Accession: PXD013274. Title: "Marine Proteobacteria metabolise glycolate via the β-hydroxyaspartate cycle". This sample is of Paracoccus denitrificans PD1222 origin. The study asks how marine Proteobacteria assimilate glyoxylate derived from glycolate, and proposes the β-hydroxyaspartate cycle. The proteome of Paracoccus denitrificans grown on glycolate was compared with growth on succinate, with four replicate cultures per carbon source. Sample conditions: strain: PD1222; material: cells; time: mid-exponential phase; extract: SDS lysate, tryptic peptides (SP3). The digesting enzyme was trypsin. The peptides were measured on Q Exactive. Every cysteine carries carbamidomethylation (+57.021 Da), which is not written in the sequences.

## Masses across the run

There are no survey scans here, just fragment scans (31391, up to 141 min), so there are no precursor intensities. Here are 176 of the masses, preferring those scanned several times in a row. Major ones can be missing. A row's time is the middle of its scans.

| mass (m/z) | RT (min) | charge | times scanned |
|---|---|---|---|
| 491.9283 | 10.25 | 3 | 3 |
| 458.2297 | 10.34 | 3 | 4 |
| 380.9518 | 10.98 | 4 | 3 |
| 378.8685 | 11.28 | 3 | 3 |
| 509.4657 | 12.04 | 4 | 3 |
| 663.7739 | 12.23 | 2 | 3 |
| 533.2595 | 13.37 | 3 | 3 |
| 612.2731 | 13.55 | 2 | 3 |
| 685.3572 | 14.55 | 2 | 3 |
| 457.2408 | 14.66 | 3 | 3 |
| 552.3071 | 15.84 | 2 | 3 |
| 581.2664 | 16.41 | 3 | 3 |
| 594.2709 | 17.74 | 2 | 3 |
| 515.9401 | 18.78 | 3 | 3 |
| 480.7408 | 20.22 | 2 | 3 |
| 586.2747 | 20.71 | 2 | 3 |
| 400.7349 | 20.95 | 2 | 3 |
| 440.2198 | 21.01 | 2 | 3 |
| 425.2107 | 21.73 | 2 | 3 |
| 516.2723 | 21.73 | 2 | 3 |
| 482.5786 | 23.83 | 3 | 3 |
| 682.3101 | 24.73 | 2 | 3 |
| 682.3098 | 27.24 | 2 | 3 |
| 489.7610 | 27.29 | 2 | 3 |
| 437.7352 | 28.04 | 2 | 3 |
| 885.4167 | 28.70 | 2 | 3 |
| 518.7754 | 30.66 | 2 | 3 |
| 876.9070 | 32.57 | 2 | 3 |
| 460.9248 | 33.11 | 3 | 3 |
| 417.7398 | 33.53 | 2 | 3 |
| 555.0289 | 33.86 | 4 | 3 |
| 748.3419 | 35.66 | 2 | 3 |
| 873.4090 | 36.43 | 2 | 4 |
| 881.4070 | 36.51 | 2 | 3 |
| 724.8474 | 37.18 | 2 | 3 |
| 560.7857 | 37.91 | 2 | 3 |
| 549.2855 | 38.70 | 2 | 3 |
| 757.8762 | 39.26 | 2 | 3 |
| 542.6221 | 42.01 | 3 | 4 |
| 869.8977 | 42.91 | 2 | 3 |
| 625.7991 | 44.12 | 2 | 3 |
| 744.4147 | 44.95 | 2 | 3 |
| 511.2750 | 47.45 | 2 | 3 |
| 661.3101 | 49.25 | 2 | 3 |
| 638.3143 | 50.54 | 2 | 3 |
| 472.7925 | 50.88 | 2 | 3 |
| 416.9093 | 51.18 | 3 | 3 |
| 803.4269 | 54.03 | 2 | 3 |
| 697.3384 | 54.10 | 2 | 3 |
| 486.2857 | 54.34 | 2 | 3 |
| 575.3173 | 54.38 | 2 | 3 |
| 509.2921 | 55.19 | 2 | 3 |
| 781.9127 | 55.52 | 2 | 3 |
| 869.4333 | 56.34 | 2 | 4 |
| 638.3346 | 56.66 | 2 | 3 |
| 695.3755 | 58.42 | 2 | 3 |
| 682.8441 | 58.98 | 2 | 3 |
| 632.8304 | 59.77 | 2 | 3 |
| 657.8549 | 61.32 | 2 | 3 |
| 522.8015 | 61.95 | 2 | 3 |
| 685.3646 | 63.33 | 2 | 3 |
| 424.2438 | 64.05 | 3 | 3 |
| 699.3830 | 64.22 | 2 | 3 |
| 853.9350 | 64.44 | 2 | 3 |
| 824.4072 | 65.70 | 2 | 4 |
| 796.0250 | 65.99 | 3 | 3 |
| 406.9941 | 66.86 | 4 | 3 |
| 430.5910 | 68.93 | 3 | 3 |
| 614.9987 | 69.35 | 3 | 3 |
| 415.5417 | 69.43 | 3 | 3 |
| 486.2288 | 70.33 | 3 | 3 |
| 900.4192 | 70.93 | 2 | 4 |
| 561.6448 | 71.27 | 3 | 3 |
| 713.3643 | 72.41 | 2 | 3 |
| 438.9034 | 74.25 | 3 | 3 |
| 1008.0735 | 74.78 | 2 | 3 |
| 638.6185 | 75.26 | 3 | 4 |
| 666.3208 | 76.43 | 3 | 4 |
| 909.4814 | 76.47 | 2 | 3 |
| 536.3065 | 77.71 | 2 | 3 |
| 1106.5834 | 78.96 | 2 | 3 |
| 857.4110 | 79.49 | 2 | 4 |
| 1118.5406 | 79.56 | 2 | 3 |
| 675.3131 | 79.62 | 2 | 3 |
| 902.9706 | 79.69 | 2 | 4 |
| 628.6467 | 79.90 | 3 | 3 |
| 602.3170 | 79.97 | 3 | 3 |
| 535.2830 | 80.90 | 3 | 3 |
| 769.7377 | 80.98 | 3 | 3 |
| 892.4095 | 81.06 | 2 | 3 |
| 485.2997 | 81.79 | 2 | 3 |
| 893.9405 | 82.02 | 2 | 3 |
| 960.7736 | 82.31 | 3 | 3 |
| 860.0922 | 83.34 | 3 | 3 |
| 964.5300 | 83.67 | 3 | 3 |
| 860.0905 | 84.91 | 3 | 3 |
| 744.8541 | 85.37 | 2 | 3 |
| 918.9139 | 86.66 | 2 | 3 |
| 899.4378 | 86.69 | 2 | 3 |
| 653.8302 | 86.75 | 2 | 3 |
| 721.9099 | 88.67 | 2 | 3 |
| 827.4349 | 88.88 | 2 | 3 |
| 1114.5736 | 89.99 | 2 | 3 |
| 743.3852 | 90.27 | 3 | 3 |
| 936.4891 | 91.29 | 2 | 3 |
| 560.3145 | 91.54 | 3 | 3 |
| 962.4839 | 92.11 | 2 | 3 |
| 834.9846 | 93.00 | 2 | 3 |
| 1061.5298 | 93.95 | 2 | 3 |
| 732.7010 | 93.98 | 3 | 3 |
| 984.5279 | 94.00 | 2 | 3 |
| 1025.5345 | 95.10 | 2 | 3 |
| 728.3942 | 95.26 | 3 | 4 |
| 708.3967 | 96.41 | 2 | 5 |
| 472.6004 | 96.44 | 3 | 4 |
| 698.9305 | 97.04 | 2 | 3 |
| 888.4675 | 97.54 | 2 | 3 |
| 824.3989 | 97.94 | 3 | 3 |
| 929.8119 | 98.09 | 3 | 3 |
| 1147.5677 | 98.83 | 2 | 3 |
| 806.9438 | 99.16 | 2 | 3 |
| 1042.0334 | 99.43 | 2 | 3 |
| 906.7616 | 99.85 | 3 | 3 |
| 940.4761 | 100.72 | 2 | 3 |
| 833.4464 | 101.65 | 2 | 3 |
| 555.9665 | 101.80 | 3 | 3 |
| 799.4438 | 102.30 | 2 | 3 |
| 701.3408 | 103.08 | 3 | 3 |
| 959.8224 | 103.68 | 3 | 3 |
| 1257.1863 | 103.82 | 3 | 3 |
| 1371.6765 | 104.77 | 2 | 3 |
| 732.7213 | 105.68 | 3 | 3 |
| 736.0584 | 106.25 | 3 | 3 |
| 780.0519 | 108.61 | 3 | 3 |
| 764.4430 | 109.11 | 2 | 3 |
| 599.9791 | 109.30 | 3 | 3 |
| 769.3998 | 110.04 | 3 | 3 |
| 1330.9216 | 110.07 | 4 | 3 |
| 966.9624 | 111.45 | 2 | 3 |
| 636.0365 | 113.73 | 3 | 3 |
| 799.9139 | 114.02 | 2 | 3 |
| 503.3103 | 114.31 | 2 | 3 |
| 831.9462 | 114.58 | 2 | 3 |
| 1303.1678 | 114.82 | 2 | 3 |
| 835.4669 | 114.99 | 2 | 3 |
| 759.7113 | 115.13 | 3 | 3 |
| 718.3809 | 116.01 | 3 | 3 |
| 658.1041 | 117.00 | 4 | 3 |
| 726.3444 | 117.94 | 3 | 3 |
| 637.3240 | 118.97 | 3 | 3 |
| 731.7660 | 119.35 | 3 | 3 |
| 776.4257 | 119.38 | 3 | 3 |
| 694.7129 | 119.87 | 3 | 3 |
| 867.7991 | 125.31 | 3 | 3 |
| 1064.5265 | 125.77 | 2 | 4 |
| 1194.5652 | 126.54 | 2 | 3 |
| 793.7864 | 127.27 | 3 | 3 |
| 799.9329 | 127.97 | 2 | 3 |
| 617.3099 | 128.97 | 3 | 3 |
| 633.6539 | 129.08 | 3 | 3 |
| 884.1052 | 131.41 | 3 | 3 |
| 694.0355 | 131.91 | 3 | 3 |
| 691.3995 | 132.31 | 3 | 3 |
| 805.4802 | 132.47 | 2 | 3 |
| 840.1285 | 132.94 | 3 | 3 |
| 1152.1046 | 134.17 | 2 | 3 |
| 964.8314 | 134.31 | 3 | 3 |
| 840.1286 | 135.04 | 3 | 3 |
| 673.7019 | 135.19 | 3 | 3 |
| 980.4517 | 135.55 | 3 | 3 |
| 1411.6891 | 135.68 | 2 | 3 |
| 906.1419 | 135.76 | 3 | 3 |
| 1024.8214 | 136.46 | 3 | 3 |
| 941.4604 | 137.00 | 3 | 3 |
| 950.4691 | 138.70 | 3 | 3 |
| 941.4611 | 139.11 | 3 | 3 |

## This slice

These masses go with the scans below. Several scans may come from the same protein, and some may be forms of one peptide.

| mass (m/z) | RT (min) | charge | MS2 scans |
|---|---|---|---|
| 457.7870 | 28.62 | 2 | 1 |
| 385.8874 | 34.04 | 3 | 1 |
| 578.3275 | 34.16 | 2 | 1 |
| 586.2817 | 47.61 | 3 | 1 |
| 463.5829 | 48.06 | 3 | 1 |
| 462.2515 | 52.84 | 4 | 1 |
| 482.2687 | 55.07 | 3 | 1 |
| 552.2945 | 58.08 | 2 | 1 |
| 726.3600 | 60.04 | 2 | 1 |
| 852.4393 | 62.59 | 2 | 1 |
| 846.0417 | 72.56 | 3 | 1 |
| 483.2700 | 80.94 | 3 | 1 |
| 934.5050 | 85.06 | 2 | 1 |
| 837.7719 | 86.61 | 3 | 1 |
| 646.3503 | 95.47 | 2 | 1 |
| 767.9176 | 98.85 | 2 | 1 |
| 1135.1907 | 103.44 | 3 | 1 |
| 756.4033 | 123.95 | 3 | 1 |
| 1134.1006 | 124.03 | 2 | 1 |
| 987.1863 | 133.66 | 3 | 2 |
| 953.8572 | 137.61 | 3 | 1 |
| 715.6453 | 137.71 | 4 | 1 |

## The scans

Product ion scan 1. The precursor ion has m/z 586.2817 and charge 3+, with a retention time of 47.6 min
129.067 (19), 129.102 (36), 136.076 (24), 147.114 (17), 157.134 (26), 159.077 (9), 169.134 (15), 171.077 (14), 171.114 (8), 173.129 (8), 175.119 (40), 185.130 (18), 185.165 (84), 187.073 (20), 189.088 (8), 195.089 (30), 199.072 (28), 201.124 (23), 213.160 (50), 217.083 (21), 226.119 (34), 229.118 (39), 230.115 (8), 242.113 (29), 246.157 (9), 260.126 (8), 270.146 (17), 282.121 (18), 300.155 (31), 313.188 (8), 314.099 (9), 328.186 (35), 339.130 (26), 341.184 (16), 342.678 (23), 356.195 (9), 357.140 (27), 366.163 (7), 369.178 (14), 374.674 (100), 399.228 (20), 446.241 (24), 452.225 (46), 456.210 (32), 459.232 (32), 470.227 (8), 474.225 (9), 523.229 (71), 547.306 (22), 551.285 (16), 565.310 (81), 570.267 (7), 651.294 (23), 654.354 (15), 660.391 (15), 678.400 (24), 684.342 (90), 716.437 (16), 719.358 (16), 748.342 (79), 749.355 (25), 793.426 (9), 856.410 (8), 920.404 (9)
Ions assigned: 175.119 [y1], 523.229 [y5], 651.294 [y6], 748.342 [y7], 374.674 [y7++], 195.089 [b2], 282.121 [b3], 452.225 [b5], 565.310 [b6], 678.400 [b7], 793.426 [b8], 459.232 [y5-CH4SO], 684.342 [y7-CH4SO], 342.678 [y7-CH4SO++], 366.163 [y7-NH3++], 547.306 [b6-H2O], 660.391 [b7-H2O]
Matches:
  GHSVALLDTDPQGSM[Oxidation]GR 99%

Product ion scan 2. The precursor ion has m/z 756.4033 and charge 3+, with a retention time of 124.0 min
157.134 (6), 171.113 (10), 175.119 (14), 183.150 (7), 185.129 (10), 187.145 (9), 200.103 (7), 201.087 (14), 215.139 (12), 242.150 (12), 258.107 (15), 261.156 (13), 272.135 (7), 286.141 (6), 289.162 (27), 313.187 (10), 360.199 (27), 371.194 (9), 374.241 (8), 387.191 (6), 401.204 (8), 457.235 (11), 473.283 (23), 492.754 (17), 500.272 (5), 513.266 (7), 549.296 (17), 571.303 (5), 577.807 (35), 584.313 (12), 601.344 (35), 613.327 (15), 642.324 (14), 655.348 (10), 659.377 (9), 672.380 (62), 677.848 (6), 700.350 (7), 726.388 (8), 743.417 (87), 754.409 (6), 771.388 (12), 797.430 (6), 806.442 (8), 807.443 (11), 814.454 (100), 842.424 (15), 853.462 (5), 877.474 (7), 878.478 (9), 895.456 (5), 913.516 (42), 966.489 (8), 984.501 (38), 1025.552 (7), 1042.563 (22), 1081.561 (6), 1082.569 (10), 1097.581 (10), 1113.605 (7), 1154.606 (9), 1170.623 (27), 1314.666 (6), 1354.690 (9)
Ions assigned: 175.119 [y1], 289.162 [y2], 360.199 [y3], 473.283 [y4], 601.344 [y5], 672.380 [y6], 743.417 [y7], 814.454 [y8], 913.516 [y9], 1042.563 [y10], 1113.605 [y11], 1170.623 [y12], 215.139 [b2], 401.204 [b4], 500.272 [b5], 700.350 [b7], 771.388 [b8], 842.424 [b9], 984.501 [b11], 1097.581 [b12], 1154.606 [b13], 1354.690 [b15], 272.135 [y2-NH3], 584.313 [y5-NH3], 655.348 [y6-NH3], 726.388 [y7-NH3], 797.430 [y8-NH3], 895.456 [b10-H2O], 966.489 [b11-H2O], 187.145 [a2], 157.134 [internal-AL-CO], 171.113 [internal-VA], 185.129 [internal-AL], 200.103 [internal-AQ], 201.087 [internal-AE], 242.150 [internal-QL], 258.107 [internal-GAE], 286.141 [internal-GEV], 313.187 [internal-AQL], 371.194 [internal-VAEA], 387.191 [internal-TGEV]
Matches:
  LTGEVAEAAAALGAEVAAAQLANR 99%

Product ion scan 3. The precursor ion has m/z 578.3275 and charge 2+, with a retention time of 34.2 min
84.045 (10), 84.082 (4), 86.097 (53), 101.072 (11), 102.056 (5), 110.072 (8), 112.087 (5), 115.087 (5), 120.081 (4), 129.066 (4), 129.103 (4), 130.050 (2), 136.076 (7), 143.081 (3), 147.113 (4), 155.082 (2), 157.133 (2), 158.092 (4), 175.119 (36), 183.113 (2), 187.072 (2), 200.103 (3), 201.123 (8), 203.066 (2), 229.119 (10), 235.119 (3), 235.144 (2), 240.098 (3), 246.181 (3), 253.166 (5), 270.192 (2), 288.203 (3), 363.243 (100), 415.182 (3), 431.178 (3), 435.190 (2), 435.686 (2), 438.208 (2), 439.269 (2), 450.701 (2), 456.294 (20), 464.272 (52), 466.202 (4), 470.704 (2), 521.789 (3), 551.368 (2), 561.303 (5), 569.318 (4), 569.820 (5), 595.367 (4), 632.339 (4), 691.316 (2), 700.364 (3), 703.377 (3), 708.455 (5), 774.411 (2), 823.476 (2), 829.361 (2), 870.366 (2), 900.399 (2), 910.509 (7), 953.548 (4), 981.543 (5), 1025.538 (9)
Ions assigned: 175.119 [y1], 288.203 [y2], 456.294 [y4], 363.243 [y6++], 464.272 [y8++], 521.789 [y9++], 229.119 [b2], 431.178 [b4], 700.364 [b6], 981.543 [b9], 158.092 [y1-NH3], 270.192 [y2-H2O], 439.269 [y4-NH3], 595.367 [y5-NH3], 708.455 [y6-NH3], 823.476 [y7-NH3], 910.509 [y8-NH3], 1025.538 [y9-NH3], 201.123 [a2], 953.548 [a9], 569.318 [prec-H2O++], 569.820 [prec-NH3++], 203.066 [internal-DS], 86.097 [imm(L/I)], 112.087 [imm(R-NH3)]
Matches:
  IDSDLRPALR 99%
Likely co-fragmented peptide: SHTCGELTAAAAGSEIR [z=3] - 561.303 [y5], 632.339 [y6], 703.377 [y7], 774.411 [y8]

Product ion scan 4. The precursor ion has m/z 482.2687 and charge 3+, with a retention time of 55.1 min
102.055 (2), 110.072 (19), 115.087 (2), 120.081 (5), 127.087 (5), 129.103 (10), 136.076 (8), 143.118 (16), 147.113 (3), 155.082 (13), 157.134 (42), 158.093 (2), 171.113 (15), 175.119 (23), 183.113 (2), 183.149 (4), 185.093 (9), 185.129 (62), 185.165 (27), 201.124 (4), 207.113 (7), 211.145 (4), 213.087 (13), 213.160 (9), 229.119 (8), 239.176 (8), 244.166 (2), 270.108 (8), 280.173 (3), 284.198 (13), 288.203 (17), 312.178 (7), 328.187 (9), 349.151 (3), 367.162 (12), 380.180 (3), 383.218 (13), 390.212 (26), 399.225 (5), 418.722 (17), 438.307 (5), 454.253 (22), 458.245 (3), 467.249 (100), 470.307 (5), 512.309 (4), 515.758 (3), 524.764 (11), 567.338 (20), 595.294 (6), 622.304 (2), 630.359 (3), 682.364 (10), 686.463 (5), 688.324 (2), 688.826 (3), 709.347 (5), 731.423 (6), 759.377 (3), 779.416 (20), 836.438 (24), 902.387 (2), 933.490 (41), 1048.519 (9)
Ions assigned: 175.119 [y1], 312.178 [y2], 383.218 [y3], 454.253 [y4], 567.338 [y5], 682.364 [y6], 779.416 [y7], 390.212 [y7++], 836.438 [y8], 418.722 [y8++], 933.490 [y9], 467.249 [y9++], 1048.519 [y10], 524.764 [y10++], 185.129 [b2], 284.198 [b3], 512.309 [b5], 158.093 [y1-NH3], 458.245 [y9-H2O++], 515.758 [y10-H2O++], 157.134 [a2], 127.087 [internal-PG-CO], 143.118 [internal-AV-CO], 155.082 [internal-PG], 171.113 [internal-AV], 185.093 [internal-DP-CO], 185.165 [internal-VI-CO], 201.124 [internal-ID-CO], 213.087 [internal-DP], 213.160 [internal-VI], 229.119 [internal-ID], 270.108 [internal-DPG], 328.187 [internal-VID], 367.162 [internal-DPGP], 399.225 [internal-AVID], 110.072 [imm(H)]
Matches:
  IAVIDPGPDLAAHR 99%

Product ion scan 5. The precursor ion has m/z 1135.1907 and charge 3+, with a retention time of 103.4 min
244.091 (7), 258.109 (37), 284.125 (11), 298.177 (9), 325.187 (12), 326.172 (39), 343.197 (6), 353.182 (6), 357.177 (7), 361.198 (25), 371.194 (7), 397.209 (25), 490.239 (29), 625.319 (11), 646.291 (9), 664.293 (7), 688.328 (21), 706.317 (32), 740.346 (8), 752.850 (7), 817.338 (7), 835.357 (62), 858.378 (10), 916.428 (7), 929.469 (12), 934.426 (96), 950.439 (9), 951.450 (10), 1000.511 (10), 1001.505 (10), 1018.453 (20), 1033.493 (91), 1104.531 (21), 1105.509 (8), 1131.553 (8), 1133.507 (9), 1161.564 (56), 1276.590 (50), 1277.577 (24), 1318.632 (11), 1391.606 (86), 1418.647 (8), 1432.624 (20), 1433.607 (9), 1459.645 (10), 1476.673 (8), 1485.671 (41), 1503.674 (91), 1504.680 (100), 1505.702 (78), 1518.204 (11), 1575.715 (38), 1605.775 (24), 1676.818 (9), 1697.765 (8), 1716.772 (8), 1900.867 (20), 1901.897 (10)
Ions assigned: 361.198 [y2], 490.239 [y3], 706.317 [y5], 835.357 [y6], 934.426 [y7], 1033.493 [y8], 1104.531 [y9], 1161.564 [y10], 1276.590 [y11], 1391.606 [y12], 1504.680 [y13], 752.850 [y13++], 1575.715 [y14], 1900.867 [y17], 258.109 [b3], 371.194 [b4], 1432.624 [b14], 1503.674 [b15], 858.378 [b17++], 950.439 [b19++], 817.338 [y6-H2O], 916.428 [y7-H2O], 353.182 [b4-H2O], 1485.671 [b15-H2O], 1697.765 [b17-H2O], 343.197 [a4], 244.091 [internal-GGE], 284.125 [internal-APD], 326.172 [internal-PDI], 357.177 [internal-GAID], 397.209 [internal-APDI], 625.319 [internal-PDIALD]
Matches:
  EGAIDGGEGLDRDFAPDIALDDGAVVETDEWR 99%
Likely co-fragmented peptide: TAAYDAAVSTWMAGAIGEETPR [z=2] - 664.293 [b7], 688.328 [y6], 929.469 [y9], 1000.511 [y10], 1505.702 [y14]

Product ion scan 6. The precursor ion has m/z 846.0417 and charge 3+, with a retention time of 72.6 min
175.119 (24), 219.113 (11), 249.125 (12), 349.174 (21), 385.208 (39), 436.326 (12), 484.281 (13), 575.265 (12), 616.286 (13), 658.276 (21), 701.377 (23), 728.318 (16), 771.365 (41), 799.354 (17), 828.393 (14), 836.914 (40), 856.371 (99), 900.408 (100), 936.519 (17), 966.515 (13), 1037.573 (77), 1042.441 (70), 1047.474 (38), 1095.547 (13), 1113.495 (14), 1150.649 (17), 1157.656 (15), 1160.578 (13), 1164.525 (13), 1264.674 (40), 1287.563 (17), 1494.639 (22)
Ions assigned: 349.174 [y3], 728.318 [y6], 799.354 [y7], 856.371 [y8], 1042.441 [y9], 1113.495 [y10], 1287.563 [y12], 658.276 [b6], 771.365 [b7], 900.408 [b8], 1047.474 [b9], 616.286 [b11-H2O++], 249.125 [internal-FT]
Matches:
  RGEDEALEFTTSSAWGASYESDK 99%

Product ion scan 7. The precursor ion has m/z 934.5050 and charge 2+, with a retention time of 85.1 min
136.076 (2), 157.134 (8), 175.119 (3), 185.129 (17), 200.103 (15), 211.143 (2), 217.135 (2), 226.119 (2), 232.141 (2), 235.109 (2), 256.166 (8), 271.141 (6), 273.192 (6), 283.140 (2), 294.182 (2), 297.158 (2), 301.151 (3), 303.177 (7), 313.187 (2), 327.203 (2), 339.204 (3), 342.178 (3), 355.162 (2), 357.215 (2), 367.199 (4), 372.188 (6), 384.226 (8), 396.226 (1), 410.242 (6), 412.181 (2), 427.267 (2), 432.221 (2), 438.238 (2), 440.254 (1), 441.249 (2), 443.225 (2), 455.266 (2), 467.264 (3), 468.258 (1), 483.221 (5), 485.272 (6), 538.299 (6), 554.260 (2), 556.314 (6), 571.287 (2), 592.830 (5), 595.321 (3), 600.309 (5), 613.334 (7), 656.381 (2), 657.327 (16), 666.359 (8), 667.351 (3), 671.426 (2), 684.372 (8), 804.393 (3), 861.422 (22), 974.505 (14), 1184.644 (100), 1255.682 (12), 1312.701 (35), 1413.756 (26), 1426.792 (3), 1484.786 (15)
Ions assigned: 175.119 [y1], 232.141 [y2], 303.177 [y3], 432.221 [y4], 600.309 [y6], 657.327 [y7], 804.393 [y8], 861.422 [y9], 974.505 [y10], 1184.644 [y12], 592.830 [y12++], 1255.682 [y13], 1312.701 [y14], 1413.756 [y15], 1484.786 [y16], 185.129 [b2], 256.166 [b3], 384.226 [b4], 455.266 [b5], 556.314 [b6], 613.334 [b7], 684.372 [b8], 367.199 [b4-NH3], 438.238 [b5-NH3], 538.299 [b6-H2O], 595.321 [b7-H2O], 666.359 [b8-H2O], 667.351 [b8-NH3], 157.134 [a2], 427.267 [a5], 200.103 [internal-AQ], 211.143 [internal-PI], 226.119 [internal-GAP], 271.141 [internal-AQA], 283.140 [internal-QAT-H2O], 301.151 [internal-QAT], 313.187 [internal-LAQ], 339.204 [internal-GAPI], 355.162 [internal-GPAE], 372.188 [internal-AQAT]
Matches:
  ALAQATGAPILGFGPAEAGR 99%

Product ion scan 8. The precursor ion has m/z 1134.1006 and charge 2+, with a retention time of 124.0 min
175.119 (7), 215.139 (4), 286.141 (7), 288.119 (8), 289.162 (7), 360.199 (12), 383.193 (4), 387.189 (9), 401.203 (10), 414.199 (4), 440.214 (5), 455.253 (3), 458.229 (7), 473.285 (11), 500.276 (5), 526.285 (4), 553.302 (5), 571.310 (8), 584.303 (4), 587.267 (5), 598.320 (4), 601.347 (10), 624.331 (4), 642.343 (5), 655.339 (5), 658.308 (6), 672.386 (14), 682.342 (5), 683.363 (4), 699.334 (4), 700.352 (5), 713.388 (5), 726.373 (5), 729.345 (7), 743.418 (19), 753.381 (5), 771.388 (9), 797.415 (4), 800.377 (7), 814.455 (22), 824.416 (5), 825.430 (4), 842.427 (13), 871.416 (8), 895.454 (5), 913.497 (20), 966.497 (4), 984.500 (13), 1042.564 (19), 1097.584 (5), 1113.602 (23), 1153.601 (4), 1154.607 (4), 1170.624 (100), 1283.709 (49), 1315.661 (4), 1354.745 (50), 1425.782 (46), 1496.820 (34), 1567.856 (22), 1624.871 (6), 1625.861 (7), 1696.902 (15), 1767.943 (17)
The same neutral mass as scan 2, in a different charge state and at about the same time. The peaks in common include scan 2's y4, y5, y6, y7, y8, y10, y11 and y12.
Ions assigned: 175.119 [y1], 289.162 [y2], 360.199 [y3], 473.285 [y4], 601.347 [y5], 672.386 [y6], 743.418 [y7], 814.455 [y8], 1042.564 [y10], 1113.602 [y11], 1170.624 [y12], 1283.709 [y13], 1354.745 [y14], 1425.782 [y15], 1496.820 [y16], 1567.856 [y17], 1696.902 [y18], 1767.943 [y19], 215.139 [b2], 401.203 [b4], 500.276 [b5], 571.310 [b6], 700.352 [b7], 771.388 [b8], 842.427 [b9], 984.500 [b11], 1097.584 [b12], 1154.607 [b13], 1153.601 [y12-NH3], 383.193 [b4-H2O], 553.302 [b6-H2O], 682.342 [b7-H2O], 753.381 [b8-H2O], 824.416 [b9-H2O], 895.454 [b10-H2O], 966.497 [b11-H2O], 286.141 [internal-GEV], 288.119 [internal-TGE], 387.189 [internal-TGEV]
Matches:
  LTGEVAEAAAALGAEVAAAQLANR 99%

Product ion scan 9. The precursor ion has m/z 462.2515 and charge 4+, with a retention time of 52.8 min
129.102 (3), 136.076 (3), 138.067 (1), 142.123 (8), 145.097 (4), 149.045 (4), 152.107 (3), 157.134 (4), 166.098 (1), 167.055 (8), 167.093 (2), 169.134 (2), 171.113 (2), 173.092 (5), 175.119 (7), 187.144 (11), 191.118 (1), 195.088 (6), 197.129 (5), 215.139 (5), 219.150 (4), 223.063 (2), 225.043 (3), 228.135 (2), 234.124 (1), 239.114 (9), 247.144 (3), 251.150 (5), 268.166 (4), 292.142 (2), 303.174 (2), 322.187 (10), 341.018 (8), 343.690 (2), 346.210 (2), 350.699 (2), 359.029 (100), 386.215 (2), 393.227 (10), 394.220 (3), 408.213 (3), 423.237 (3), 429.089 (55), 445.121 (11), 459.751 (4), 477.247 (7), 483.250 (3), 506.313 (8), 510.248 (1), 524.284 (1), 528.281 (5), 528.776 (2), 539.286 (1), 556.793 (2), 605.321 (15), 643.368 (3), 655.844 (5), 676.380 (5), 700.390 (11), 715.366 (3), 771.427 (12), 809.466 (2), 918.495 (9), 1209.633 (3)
Ions assigned: 175.119 [y1], 322.187 [y2], 393.227 [y3], 506.313 [y4], 643.368 [y5], 700.390 [y6], 350.699 [y6++], 771.427 [y7], 386.215 [y7++], 918.495 [y8], 459.751 [y8++], 528.281 [y9++], 556.793 [y10++], 1209.633 [y11], 605.321 [y11++], 655.844 [y12++], 483.250 [y13+++], 215.139 [b2], 715.366 [y13-H2O++], 197.129 [b2-H2O], 268.166 [b3-H2O], 187.144 [a2], 292.142 [internal-PGH], 423.237 [internal-TALH], 510.248 [internal-PGHFA]
Matches:
  LTALHTPGHFAGHLAFR 99%

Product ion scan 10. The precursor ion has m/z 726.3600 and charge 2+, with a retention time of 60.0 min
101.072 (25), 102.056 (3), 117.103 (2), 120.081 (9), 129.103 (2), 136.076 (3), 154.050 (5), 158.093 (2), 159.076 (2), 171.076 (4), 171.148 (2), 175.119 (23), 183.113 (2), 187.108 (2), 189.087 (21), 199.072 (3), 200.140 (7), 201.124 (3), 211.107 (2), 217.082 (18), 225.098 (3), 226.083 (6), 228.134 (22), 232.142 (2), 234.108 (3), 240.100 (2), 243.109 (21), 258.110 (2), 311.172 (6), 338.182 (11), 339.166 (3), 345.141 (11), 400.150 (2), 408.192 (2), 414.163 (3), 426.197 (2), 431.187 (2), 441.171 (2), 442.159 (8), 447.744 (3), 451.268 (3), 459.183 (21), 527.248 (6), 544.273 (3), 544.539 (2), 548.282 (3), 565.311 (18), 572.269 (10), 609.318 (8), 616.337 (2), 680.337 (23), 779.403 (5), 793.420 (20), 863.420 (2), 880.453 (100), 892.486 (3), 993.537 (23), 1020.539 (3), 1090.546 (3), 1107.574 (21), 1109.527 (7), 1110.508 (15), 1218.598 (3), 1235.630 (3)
Ions assigned: 175.119 [y1], 338.182 [y2], 451.268 [y3], 565.311 [y4], 680.337 [y5], 793.420 [y6], 880.453 [y7], 993.537 [y8], 1107.574 [y9], 1235.630 [y10], 217.082 [b2], 345.141 [b3], 459.183 [b4], 572.269 [b5], 158.093 [y1-NH3], 548.282 [y4-NH3], 863.420 [y7-NH3], 1090.546 [y9-NH3], 609.318 [y10-H2O++], 199.072 [b2-H2O], 441.171 [b4-H2O], 442.159 [b4-NH3], 189.087 [a2], 431.187 [a4], 544.273 [a5], 183.113 [internal-IS-H2O], 200.140 [internal-NI-CO], 201.124 [internal-IS], 228.134 [internal-NI], 240.100 [internal-EQ-H2O], 243.109 [internal-QN], 258.110 [internal-EQ], 101.072 [imm(Q)], 102.056 [imm(E)], 136.076 [imm(Y)]
Matches:
  SEQNISIDNLYR 99%

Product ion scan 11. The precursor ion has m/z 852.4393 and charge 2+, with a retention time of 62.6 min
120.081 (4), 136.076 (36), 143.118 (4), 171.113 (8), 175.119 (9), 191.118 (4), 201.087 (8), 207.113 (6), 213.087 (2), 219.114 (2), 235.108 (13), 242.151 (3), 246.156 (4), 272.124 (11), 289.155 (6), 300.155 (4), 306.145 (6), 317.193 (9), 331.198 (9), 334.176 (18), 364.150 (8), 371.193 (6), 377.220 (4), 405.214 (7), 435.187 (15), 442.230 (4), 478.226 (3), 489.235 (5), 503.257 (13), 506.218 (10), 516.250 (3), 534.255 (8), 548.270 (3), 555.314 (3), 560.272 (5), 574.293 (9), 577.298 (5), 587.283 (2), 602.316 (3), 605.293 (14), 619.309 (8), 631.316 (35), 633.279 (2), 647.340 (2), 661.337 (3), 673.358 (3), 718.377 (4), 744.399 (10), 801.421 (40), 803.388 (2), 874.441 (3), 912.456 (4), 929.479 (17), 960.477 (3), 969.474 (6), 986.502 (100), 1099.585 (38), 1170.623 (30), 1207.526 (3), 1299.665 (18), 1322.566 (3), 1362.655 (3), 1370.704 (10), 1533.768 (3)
Ions assigned: 175.119 [y1], 246.156 [y2], 317.193 [y3], 503.257 [y5], 574.293 [y6], 631.316 [y7], 744.399 [y8], 801.421 [y9], 929.479 [y10], 986.502 [y11], 1099.585 [y12], 1170.623 [y13], 1299.665 [y14], 1370.704 [y15], 1533.768 [y16], 171.113 [b2], 334.176 [b3], 405.214 [b4], 534.255 [b5], 605.293 [b6], 718.377 [b7], 960.477 [b10], 912.456 [y10-NH3], 969.474 [y11-NH3], 577.298 [y13-NH3++], 516.250 [b5-H2O], 587.283 [b6-H2O], 143.118 [a2], 377.220 [a4], 201.087 [internal-AE], 207.113 [internal-AY-CO], 235.108 [internal-AY], 242.151 [internal-ALG], 272.124 [internal-AEA], 306.145 [internal-AYA], 364.150 [internal-YAE], 371.193 [internal-EALG], 435.187 [internal-AYAE], 136.076 [imm(Y)]
Matches:
  VAYAEALGQGLGAGEAAR 99%
Likely co-fragmented peptide: ETLGGTCLNVGCIPSK [z=2] - 331.198 [y3], 661.337 [y6], 874.441 [y8], 1362.655 [y13]

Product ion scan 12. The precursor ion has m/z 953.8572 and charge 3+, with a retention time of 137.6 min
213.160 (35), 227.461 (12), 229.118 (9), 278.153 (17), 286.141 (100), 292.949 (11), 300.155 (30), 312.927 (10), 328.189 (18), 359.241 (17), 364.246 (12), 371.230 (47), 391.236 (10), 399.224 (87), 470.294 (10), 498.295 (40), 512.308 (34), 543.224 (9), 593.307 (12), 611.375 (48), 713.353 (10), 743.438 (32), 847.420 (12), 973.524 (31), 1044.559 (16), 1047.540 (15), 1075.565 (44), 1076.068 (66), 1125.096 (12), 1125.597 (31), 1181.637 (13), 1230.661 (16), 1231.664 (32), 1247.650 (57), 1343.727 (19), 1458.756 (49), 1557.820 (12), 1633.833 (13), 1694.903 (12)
Ions assigned: 359.241 [y3], 743.438 [y7], 973.524 [y9], 1044.559 [y10], 1230.661 [y11], 1343.727 [y12], 1458.756 [y13], 1557.820 [y14], 1694.903 [y15], 1075.565 [y20++], 1125.096 [y21++], 1181.637 [y22++], 286.141 [b3], 399.224 [b4], 498.295 [b5], 611.375 [b6], 371.230 [a4], 470.294 [a5], 213.160 [internal-LV], 229.118 [internal-DL], 300.155 [internal-ADL], 593.307 [internal-PVATSH], 1076.068 [y20++ M+1], 1125.597 [y21++ M+1]
Matches:
  VADLVLVPVATSHVDLWATEGVLDLAR 99%

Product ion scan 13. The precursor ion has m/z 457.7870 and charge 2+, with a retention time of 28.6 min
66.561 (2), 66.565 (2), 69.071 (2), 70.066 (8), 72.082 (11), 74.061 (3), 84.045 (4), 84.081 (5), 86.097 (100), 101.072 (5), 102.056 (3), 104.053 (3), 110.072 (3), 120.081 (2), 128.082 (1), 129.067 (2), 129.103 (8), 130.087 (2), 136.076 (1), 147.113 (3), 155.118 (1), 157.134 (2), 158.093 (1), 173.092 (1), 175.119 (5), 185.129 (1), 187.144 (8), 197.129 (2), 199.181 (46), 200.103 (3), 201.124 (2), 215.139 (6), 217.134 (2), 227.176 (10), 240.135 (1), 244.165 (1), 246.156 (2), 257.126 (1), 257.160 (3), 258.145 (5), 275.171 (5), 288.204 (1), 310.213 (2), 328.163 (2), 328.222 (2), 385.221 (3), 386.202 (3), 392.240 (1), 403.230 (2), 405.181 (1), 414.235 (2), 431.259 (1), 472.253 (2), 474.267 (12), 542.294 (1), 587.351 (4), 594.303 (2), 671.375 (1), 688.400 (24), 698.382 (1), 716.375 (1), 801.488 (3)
Ions assigned: 147.113 [y1], 275.171 [y2], 403.230 [y3], 474.267 [y4], 587.351 [y5], 688.400 [y6], 801.488 [y7], 227.176 [b2], 328.222 [b3], 129.103 [y1-H2O], 130.087 [y1-NH3], 257.160 [y2-H2O], 258.145 [y2-NH3], 385.221 [y3-H2O], 386.202 [y3-NH3], 671.375 [y6-NH3], 392.240 [y7-H2O++], 310.213 [b3-H2O], 199.181 [a2], 157.134 [internal-IA-CO], 185.129 [internal-IA], 187.144 [internal-IT-CO], 197.129 [internal-IT-H2O], 200.103 [internal-AQ], 215.139 [internal-IT], 257.126 [internal-QQ], 328.163 [internal-AQQ], 414.235 [internal-TIAQ], 74.061 [imm(T)], 84.045 [imm(Q-NH3)], 84.081 [imm(K-NH3)], 86.097 [imm(L/I)], 101.072 [imm(Q)]
Matches:
  IITIAQQK 99%

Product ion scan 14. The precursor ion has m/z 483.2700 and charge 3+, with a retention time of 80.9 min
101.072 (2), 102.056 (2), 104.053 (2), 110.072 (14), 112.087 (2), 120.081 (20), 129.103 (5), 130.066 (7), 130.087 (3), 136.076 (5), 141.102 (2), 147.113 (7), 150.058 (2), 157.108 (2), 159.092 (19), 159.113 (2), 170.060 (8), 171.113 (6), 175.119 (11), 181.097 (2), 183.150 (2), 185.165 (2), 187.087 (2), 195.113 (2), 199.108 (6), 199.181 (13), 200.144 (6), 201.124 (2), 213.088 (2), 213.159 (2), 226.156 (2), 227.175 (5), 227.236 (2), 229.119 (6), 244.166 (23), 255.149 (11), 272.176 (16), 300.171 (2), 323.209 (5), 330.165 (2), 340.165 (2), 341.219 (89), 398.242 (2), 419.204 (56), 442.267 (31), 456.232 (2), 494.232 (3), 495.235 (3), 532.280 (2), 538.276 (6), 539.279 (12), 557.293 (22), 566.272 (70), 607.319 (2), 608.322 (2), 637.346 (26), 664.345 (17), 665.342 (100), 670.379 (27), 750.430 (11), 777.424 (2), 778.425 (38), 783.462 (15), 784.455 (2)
Ions assigned: 147.113 [y1], 244.166 [y2], 341.219 [y3], 171.113 [y3++], 442.267 [y4], 557.293 [y5], 670.379 [y6], 783.462 [y7], 419.204 [b3], 566.272 [b4], 665.342 [b5], 778.425 [b6], 129.103 [y1-H2O], 130.087 [y1-NH3], 226.156 [y2-H2O], 323.209 [y3-H2O], 539.279 [y5-H2O], 637.346 [y11-H2O++], 538.276 [a4], 750.430 [a6], 181.097 [internal-TP-H2O], 185.165 [internal-VI-CO], 195.113 [internal-PP], 199.108 [internal-TP], 199.181 [internal-II-CO], 201.124 [internal-ID-CO], 213.159 [internal-VI], 227.175 [internal-II], 229.119 [internal-ID], 330.165 [internal-IDT], 112.087 [imm(R-NH3)], 120.081 [imm(F)]
Matches:
  RFDFVIIDTPPK 99%
Likely co-fragmented peptide: WLGIGFDR [z=2] - 175.119 [y1], 300.171 [b2], 494.232 [y4], 607.319 [y5], 664.345 [y6], 777.424 [y7]

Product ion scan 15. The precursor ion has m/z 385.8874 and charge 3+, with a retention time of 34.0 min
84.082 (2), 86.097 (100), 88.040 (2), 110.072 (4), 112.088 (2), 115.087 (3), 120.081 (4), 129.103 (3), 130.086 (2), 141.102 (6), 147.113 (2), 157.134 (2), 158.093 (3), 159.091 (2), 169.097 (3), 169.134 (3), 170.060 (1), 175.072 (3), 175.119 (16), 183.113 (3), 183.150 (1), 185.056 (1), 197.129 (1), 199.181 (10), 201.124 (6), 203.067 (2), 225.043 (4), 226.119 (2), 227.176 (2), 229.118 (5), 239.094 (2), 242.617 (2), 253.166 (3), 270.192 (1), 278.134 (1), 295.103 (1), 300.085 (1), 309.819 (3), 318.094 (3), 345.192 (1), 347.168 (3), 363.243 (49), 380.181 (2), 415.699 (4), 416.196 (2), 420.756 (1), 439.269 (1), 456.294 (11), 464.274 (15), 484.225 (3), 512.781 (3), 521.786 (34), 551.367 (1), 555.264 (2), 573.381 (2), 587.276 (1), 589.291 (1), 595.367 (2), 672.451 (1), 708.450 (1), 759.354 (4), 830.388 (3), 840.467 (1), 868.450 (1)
The same neutral mass as scan 3, in a different charge state and at about the same time. The peaks in common include scan 3's b2, y1, y4, y6++, y8++ and y9++.
Ions assigned: 175.119 [y1], 456.294 [y4], 363.243 [y6++], 420.756 [y7++], 464.274 [y8++], 521.786 [y9++], 229.118 [b2], 868.450 [b8], 158.093 [y1-NH3], 270.192 [y2-H2O], 439.269 [y4-NH3], 595.367 [y5-NH3], 708.450 [y6-NH3], 512.781 [y9-H2O++], 201.124 [a2], 141.102 [internal-PA-CO], 169.097 [internal-PA], 175.072 [internal-DS-CO], 185.056 [internal-DS-H2O], 203.067 [internal-DS], 300.085 [internal-DSD-H2O], 318.094 [internal-DSD], 86.097 [imm(L/I)], 88.040 [imm(D)], 112.088 [imm(R-NH3)]
Matches:
  IDSDLRPALR 99%

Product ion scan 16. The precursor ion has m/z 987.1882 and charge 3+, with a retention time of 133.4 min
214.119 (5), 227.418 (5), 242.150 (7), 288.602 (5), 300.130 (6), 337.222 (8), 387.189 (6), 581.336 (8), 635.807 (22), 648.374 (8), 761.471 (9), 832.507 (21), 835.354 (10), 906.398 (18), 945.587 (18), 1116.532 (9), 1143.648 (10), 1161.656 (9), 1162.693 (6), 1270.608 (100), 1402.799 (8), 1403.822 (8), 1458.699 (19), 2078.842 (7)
Ions assigned: 300.130 [y3], 835.354 [y8], 906.398 [y9], 1116.532 [y11], 1270.608 [y13], 635.807 [y13++], 1458.699 [y15], 214.119 [b2], 648.374 [b6], 761.471 [b7], 832.507 [b8], 945.587 [b9], 1161.656 [b11], 581.336 [b11++], 1402.799 [b14], 1143.648 [b11-H2O], 242.150 [internal-LGA], 387.189 [internal-SELG]
Matches:
  NVLAHLIALSELGAVSTPGPIASDSVFSGH 90%

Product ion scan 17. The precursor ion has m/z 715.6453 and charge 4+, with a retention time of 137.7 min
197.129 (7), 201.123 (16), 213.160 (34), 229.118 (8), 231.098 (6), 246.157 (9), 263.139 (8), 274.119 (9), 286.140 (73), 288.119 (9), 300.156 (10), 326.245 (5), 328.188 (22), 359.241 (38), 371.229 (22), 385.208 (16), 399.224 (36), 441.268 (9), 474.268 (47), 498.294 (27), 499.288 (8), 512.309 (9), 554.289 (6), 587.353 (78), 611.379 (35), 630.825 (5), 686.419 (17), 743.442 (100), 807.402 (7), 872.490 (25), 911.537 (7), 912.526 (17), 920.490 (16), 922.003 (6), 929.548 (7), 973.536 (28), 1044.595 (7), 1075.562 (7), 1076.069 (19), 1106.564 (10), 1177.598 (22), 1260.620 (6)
The same neutral mass as scan 12, in a different charge state and at about the same time. Shared peaks include scan 12's b3, b4, b5, b6, y3, y7, y9 and y20++.
Ions assigned: 246.157 [y2], 359.241 [y3], 474.268 [y4], 587.353 [y5], 686.419 [y6], 743.442 [y7], 872.490 [y8], 973.536 [y9], 1075.562 [y20++], 286.140 [b3], 399.224 [b4], 498.294 [b5], 611.379 [b6], 371.229 [a4], 197.129 [internal-VP], 201.123 [internal-DL-CO], 213.160 [internal-LV], 229.118 [internal-DL], 231.098 [internal-TE], 288.119 [internal-TEG], 300.156 [internal-ADL], 326.245 [internal-LVL], 328.188 [internal-DLV], 385.208 [internal-GVLD], 441.268 [internal-DLVL], 1076.069 [y20++ M+1]
Matches:
  VADLVLVPVATSHVDLWATEGVLDLAR 99%

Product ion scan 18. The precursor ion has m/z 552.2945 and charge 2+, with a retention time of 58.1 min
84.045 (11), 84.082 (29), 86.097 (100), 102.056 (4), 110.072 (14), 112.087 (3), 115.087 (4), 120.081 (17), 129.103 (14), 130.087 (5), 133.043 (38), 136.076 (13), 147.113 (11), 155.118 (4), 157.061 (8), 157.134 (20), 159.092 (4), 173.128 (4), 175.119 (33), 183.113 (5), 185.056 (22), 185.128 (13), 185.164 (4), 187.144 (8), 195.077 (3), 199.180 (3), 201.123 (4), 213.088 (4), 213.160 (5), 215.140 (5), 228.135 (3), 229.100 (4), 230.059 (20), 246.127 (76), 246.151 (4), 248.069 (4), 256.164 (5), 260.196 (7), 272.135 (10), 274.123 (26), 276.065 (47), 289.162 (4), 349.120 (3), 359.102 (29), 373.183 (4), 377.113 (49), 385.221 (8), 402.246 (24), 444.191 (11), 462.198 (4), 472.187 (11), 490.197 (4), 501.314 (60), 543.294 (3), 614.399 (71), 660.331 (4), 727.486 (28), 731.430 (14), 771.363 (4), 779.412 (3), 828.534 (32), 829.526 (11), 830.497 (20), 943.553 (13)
Ions assigned: 175.119 [y1], 289.162 [y2], 402.246 [y3], 501.314 [y4], 614.399 [y5], 727.486 [y6], 828.534 [y7], 943.553 [y8], 276.065 [b2], 377.113 [b3], 490.197 [b4], 272.135 [y2-NH3], 385.221 [y3-NH3], 359.102 [b3-H2O], 472.187 [b4-H2O], 133.043 [a1], 248.069 [a2], 349.120 [a3], 543.294 [prec-H2O++], 185.164 [internal-IV-CO], 187.144 [internal-TL-CO], 213.160 [internal-IV], 215.140 [internal-TL], 228.135 [internal-LN], 86.097 [imm(L/I)], 112.087 [imm(R-NH3)]
Matches:
  CDTLIVLNR 90%

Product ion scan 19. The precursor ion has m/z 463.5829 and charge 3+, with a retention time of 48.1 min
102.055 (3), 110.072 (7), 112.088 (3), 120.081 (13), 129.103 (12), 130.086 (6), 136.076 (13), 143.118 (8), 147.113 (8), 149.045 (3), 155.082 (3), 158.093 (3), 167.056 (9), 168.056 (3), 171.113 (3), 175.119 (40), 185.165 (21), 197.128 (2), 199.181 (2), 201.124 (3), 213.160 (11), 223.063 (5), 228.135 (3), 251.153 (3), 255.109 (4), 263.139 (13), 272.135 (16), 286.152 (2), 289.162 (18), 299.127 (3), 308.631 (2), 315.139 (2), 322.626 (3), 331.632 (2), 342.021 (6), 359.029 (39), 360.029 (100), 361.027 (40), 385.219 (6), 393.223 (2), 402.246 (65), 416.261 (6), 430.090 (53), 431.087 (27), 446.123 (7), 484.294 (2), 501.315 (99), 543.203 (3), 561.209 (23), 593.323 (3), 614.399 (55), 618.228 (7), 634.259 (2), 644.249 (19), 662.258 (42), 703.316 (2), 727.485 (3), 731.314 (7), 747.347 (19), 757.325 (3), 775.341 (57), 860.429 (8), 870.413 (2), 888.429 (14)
Compared with scan 18, this peptide measures about 285.15 Da heavier. Recurring here: that scan's y1, y2, y3, y4, y5 and y6. Shifted by that mass: that scan's b2 to 561.209 (b4 here), b3 to 662.258 (b5 here), b4 to 775.341 (b6 here).
Ions assigned: 175.119 [y1], 289.162 [y2], 402.246 [y3], 501.315 [y4], 614.399 [y5], 727.485 [y6], 286.152 [b2], 561.209 [b4], 662.258 [b5], 331.632 [b5++], 775.341 [b6], 888.429 [b7], 158.093 [y1-NH3], 272.135 [y2-NH3], 385.219 [y3-NH3], 484.294 [y4-NH3], 543.203 [b4-H2O], 644.249 [b5-H2O], 322.626 [b5-H2O++], 757.325 [b6-H2O], 870.413 [b7-H2O], 102.055 [a1], 634.259 [a5], 747.347 [a6], 860.429 [a7], 185.165 [internal-IV-CO], 213.160 [internal-IV], 228.135 [internal-LN], 112.088 [imm(R-NH3)]
Matches:
  ERCDTLIVLNR 99%

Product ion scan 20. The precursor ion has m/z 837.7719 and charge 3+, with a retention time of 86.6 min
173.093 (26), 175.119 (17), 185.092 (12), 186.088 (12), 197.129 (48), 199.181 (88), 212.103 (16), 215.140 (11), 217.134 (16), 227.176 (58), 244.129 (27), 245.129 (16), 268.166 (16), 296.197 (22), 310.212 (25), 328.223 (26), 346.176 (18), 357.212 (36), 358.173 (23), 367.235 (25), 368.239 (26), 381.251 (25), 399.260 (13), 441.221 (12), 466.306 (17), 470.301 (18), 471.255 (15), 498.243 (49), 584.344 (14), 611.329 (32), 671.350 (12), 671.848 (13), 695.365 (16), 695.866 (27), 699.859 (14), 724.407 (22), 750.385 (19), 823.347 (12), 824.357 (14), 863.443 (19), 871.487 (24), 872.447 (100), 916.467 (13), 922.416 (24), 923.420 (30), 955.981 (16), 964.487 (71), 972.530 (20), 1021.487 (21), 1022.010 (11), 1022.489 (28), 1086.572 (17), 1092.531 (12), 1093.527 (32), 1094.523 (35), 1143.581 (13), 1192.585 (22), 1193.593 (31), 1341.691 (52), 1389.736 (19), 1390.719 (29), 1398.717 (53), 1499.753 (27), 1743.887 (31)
Ions assigned: 175.119 [y1], 441.221 [y3], 498.243 [y4], 611.329 [y5], 724.407 [y6], 871.487 [y7], 972.530 [y8], 1086.572 [y9], 1341.691 [y12], 671.350 [y12++], 1398.717 [y13], 699.859 [y13++], 1499.753 [y14], 750.385 [y14++], 1743.887 [y16], 872.447 [y16++], 964.487 [y18++], 227.176 [b2], 328.223 [b3], 399.260 [b4], 470.301 [b5], 584.344 [b6], 863.443 [y16-H2O++], 955.981 [y18-NH3++], 310.212 [b3-H2O], 381.251 [b4-H2O], 199.181 [a2], 173.093 [internal-TA], 185.092 [internal-PS], 186.088 [internal-AN], 197.129 [internal-IT-H2O], 212.103 [internal-NP], 215.140 [internal-IT], 217.134 [internal-PF-CO], 244.129 [internal-TAA], 245.129 [internal-PF], 346.176 [internal-PFT], 357.212 [internal-ITAA], 358.173 [internal-TAAN], 671.848 [y12++ M+1]
Matches:
  IITAANPSPFTGPGTNTFLLGHER 99%

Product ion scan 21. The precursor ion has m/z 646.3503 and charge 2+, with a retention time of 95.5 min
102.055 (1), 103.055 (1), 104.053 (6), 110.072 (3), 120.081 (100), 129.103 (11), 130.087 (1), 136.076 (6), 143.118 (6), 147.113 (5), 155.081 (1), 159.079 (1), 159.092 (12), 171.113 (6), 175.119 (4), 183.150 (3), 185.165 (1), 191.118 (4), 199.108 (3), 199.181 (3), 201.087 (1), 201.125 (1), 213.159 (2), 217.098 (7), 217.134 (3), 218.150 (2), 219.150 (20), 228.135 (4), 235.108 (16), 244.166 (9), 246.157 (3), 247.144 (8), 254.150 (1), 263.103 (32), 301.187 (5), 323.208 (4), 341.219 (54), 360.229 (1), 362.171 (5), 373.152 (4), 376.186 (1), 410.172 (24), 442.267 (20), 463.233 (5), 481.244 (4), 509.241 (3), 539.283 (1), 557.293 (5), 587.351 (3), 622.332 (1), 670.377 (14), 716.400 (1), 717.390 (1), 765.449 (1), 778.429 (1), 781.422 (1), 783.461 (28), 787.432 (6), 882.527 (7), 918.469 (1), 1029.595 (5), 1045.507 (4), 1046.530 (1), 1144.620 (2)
Relative to scan 14, this peptide measures about 156.10 Da lighter. The peaks in common include scan 14's y1, y2, y3, y4, y5, y6 and y7. Moved by the same mass: scan 14's b3 to 263.103 (b2 here), b4 to 410.172 (b3 here), b5 to 509.241 (b4 here).
Ions assigned: 147.113 [y1], 244.166 [y2], 341.219 [y3], 442.267 [y4], 557.293 [y5], 670.377 [y6], 783.461 [y7], 882.527 [y8], 1029.595 [y9], 1144.620 [y10], 263.103 [b2], 410.172 [b3], 509.241 [b4], 129.103 [y1-H2O], 130.087 [y1-NH3], 323.208 [y3-H2O], 539.283 [y5-H2O], 765.449 [y7-H2O], 235.108 [a2], 481.244 [a4], 171.113 [internal-TP-CO], 185.165 [internal-VI-CO], 199.108 [internal-TP], 213.159 [internal-VI], 219.150 [internal-FV-CO], 247.144 [internal-FV], 360.229 [internal-FVI], 362.171 [internal-DFV], 120.081 [imm(F)]
Matches:
  FDFVIIDTPPK 99%
Likely co-fragmented peptide: ADWMAELEAVR [z=2] - 175.119 [y1], 373.152 [b3], 587.351 [y5], 787.432 [y7], 918.469 [y8]

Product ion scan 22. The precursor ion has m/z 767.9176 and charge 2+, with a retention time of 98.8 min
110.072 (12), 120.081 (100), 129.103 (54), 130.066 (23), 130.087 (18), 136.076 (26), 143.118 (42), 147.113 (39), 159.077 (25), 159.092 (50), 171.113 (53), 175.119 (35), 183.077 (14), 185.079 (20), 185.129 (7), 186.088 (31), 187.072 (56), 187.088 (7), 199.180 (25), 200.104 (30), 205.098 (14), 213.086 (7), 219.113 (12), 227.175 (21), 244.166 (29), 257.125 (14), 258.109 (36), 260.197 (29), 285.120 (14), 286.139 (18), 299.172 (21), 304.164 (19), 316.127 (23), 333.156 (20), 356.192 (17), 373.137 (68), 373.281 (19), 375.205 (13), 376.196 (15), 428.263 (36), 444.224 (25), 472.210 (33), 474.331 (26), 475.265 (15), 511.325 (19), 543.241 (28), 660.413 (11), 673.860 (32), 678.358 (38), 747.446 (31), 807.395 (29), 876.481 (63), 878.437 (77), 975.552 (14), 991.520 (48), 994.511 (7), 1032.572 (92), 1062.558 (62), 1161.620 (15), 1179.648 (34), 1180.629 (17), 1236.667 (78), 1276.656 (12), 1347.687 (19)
Ions assigned: 147.113 [y1], 260.197 [y2], 373.281 [y3], 474.331 [y4], 660.413 [y5], 747.446 [y6], 876.481 [y7], 975.552 [y8], 1032.572 [y9], 1179.648 [y10], 1236.667 [y11], 171.113 [b2], 299.172 [b3], 356.192 [b4], 129.103 [y1-H2O], 130.087 [y1-NH3], 1161.620 [y10-H2O], 1347.687 [y12-NH3], 673.860 [y12-H2O++], 143.118 [a2], 186.088 [internal-QG], 199.180 [internal-LL-CO], 200.104 [internal-AQ], 205.098 [internal-GF], 227.175 [internal-LL], 257.125 [internal-AQG], 286.139 [internal-GVE], 304.164 [internal-FGV], 333.156 [internal-QGF], 120.081 [imm(F)], 159.092 [imm(W)]
Matches:
  VAQGFGVESWTLLK 99%

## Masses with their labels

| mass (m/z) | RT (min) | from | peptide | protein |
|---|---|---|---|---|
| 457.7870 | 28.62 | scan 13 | IITIAQQK | Cobyrinic acid a,c-diamide synthase (A1B1L7) |
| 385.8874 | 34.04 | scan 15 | IDSDLRPALR | Cobyrinic acid a,c-diamide synthase (A1B1L7) |
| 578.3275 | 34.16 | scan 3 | IDSDLRPALR | Cobyrinic acid a,c-diamide synthase (A1B1L7) |
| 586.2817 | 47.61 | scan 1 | GHSVALLDTDPQGSM[Oxidation]GR | Cobyrinic acid a,c-diamide synthase (A1B1L7) |
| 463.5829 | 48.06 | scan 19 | ERCDTLIVLNR | Cobyrinic acid a,c-diamide synthase (A1B1L7) |
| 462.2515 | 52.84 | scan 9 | LTALHTPGHFAGHLAFR | Beta-lactamase domain protein (A1B2X5) |
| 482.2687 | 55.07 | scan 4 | IAVIDPGPDLAAHR | Beta-lactamase domain protein (A1B2X5) |
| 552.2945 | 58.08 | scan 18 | CDTLIVLNR | Cobyrinic acid a,c-diamide synthase (A1B1L7) |
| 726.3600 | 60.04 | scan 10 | SEQNISIDNLYR | Transcriptional regulator, XRE family (A1B4P7) |
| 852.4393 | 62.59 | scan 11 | VAYAEALGQGLGAGEAAR | Cobyrinic acid a,c-diamide synthase (A1B1L7) |
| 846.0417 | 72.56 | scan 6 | RGEDEALEFTTSSAWGASYESDK | Cobyrinic acid a,c-diamide synthase (A1B1L7) |
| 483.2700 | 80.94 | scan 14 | RFDFVIIDTPPK | Cobyrinic acid a,c-diamide synthase (A1B1L7) |
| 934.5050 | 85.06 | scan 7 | ALAQATGAPILGFGPAEAGR | Beta-lactamase domain protein (A1B2X5) |
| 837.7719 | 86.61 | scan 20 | IITAANPSPFTGPGTNTFLLGHER | Beta-lactamase domain protein (A1B2X5) |
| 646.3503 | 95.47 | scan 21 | FDFVIIDTPPK | Cobyrinic acid a,c-diamide synthase (A1B1L7) |
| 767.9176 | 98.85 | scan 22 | VAQGFGVESWTLLK | Transcriptional regulator, XRE family (A1B4P7) |
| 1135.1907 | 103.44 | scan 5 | EGAIDGGEGLDRDFAPDIALDDGAVVETDEWR | Beta-lactamase domain protein (A1B2X5) |
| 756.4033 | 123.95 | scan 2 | LTGEVAEAAAALGAEVAAAQLANR | Cobyrinic acid a,c-diamide synthase (A1B1L7) |
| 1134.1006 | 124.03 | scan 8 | LTGEVAEAAAALGAEVAAAQLANR | Cobyrinic acid a,c-diamide synthase (A1B1L7) |
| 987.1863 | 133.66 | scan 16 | NVLAHLIALSELGAVSTPGPIASDSVFSGH | Beta-lactamase domain protein (A1B2X5) |
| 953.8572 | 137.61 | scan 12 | VADLVLVPVATSHVDLWATEGVLDLAR | Cobyrinic acid a,c-diamide synthase (A1B1L7) |
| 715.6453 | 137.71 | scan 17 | VADLVLVPVATSHVDLWATEGVLDLAR | Cobyrinic acid a,c-diamide synthase (A1B1L7) |

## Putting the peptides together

- Scans 1, 2, 3, 6, 8, 11, 12, 13, 14, 15, 17, 18, 19 and 21: 11 peptides of Cobyrinic acid a,c-diamide synthase (Pden_1306, A1B1L7). These scans cover residues 5-12, 32-48, 57-79, 83-131, 133-143 and 150-191 of its 211 residues.
- Scans 4, 5, 7, 9, 16 and 20: 6 peptides of Beta-lactamase domain protein (Pden_1772, A1B2X5). These scans cover residues 10-47, 77-96, 106-154 and 259-288 of its 288 residues.
- Scans 10 and 22: 2 peptides of Transcriptional regulator, XRE family (Pden_2403, A1B4P7). These scans cover residues 48-73 of its 75 residues.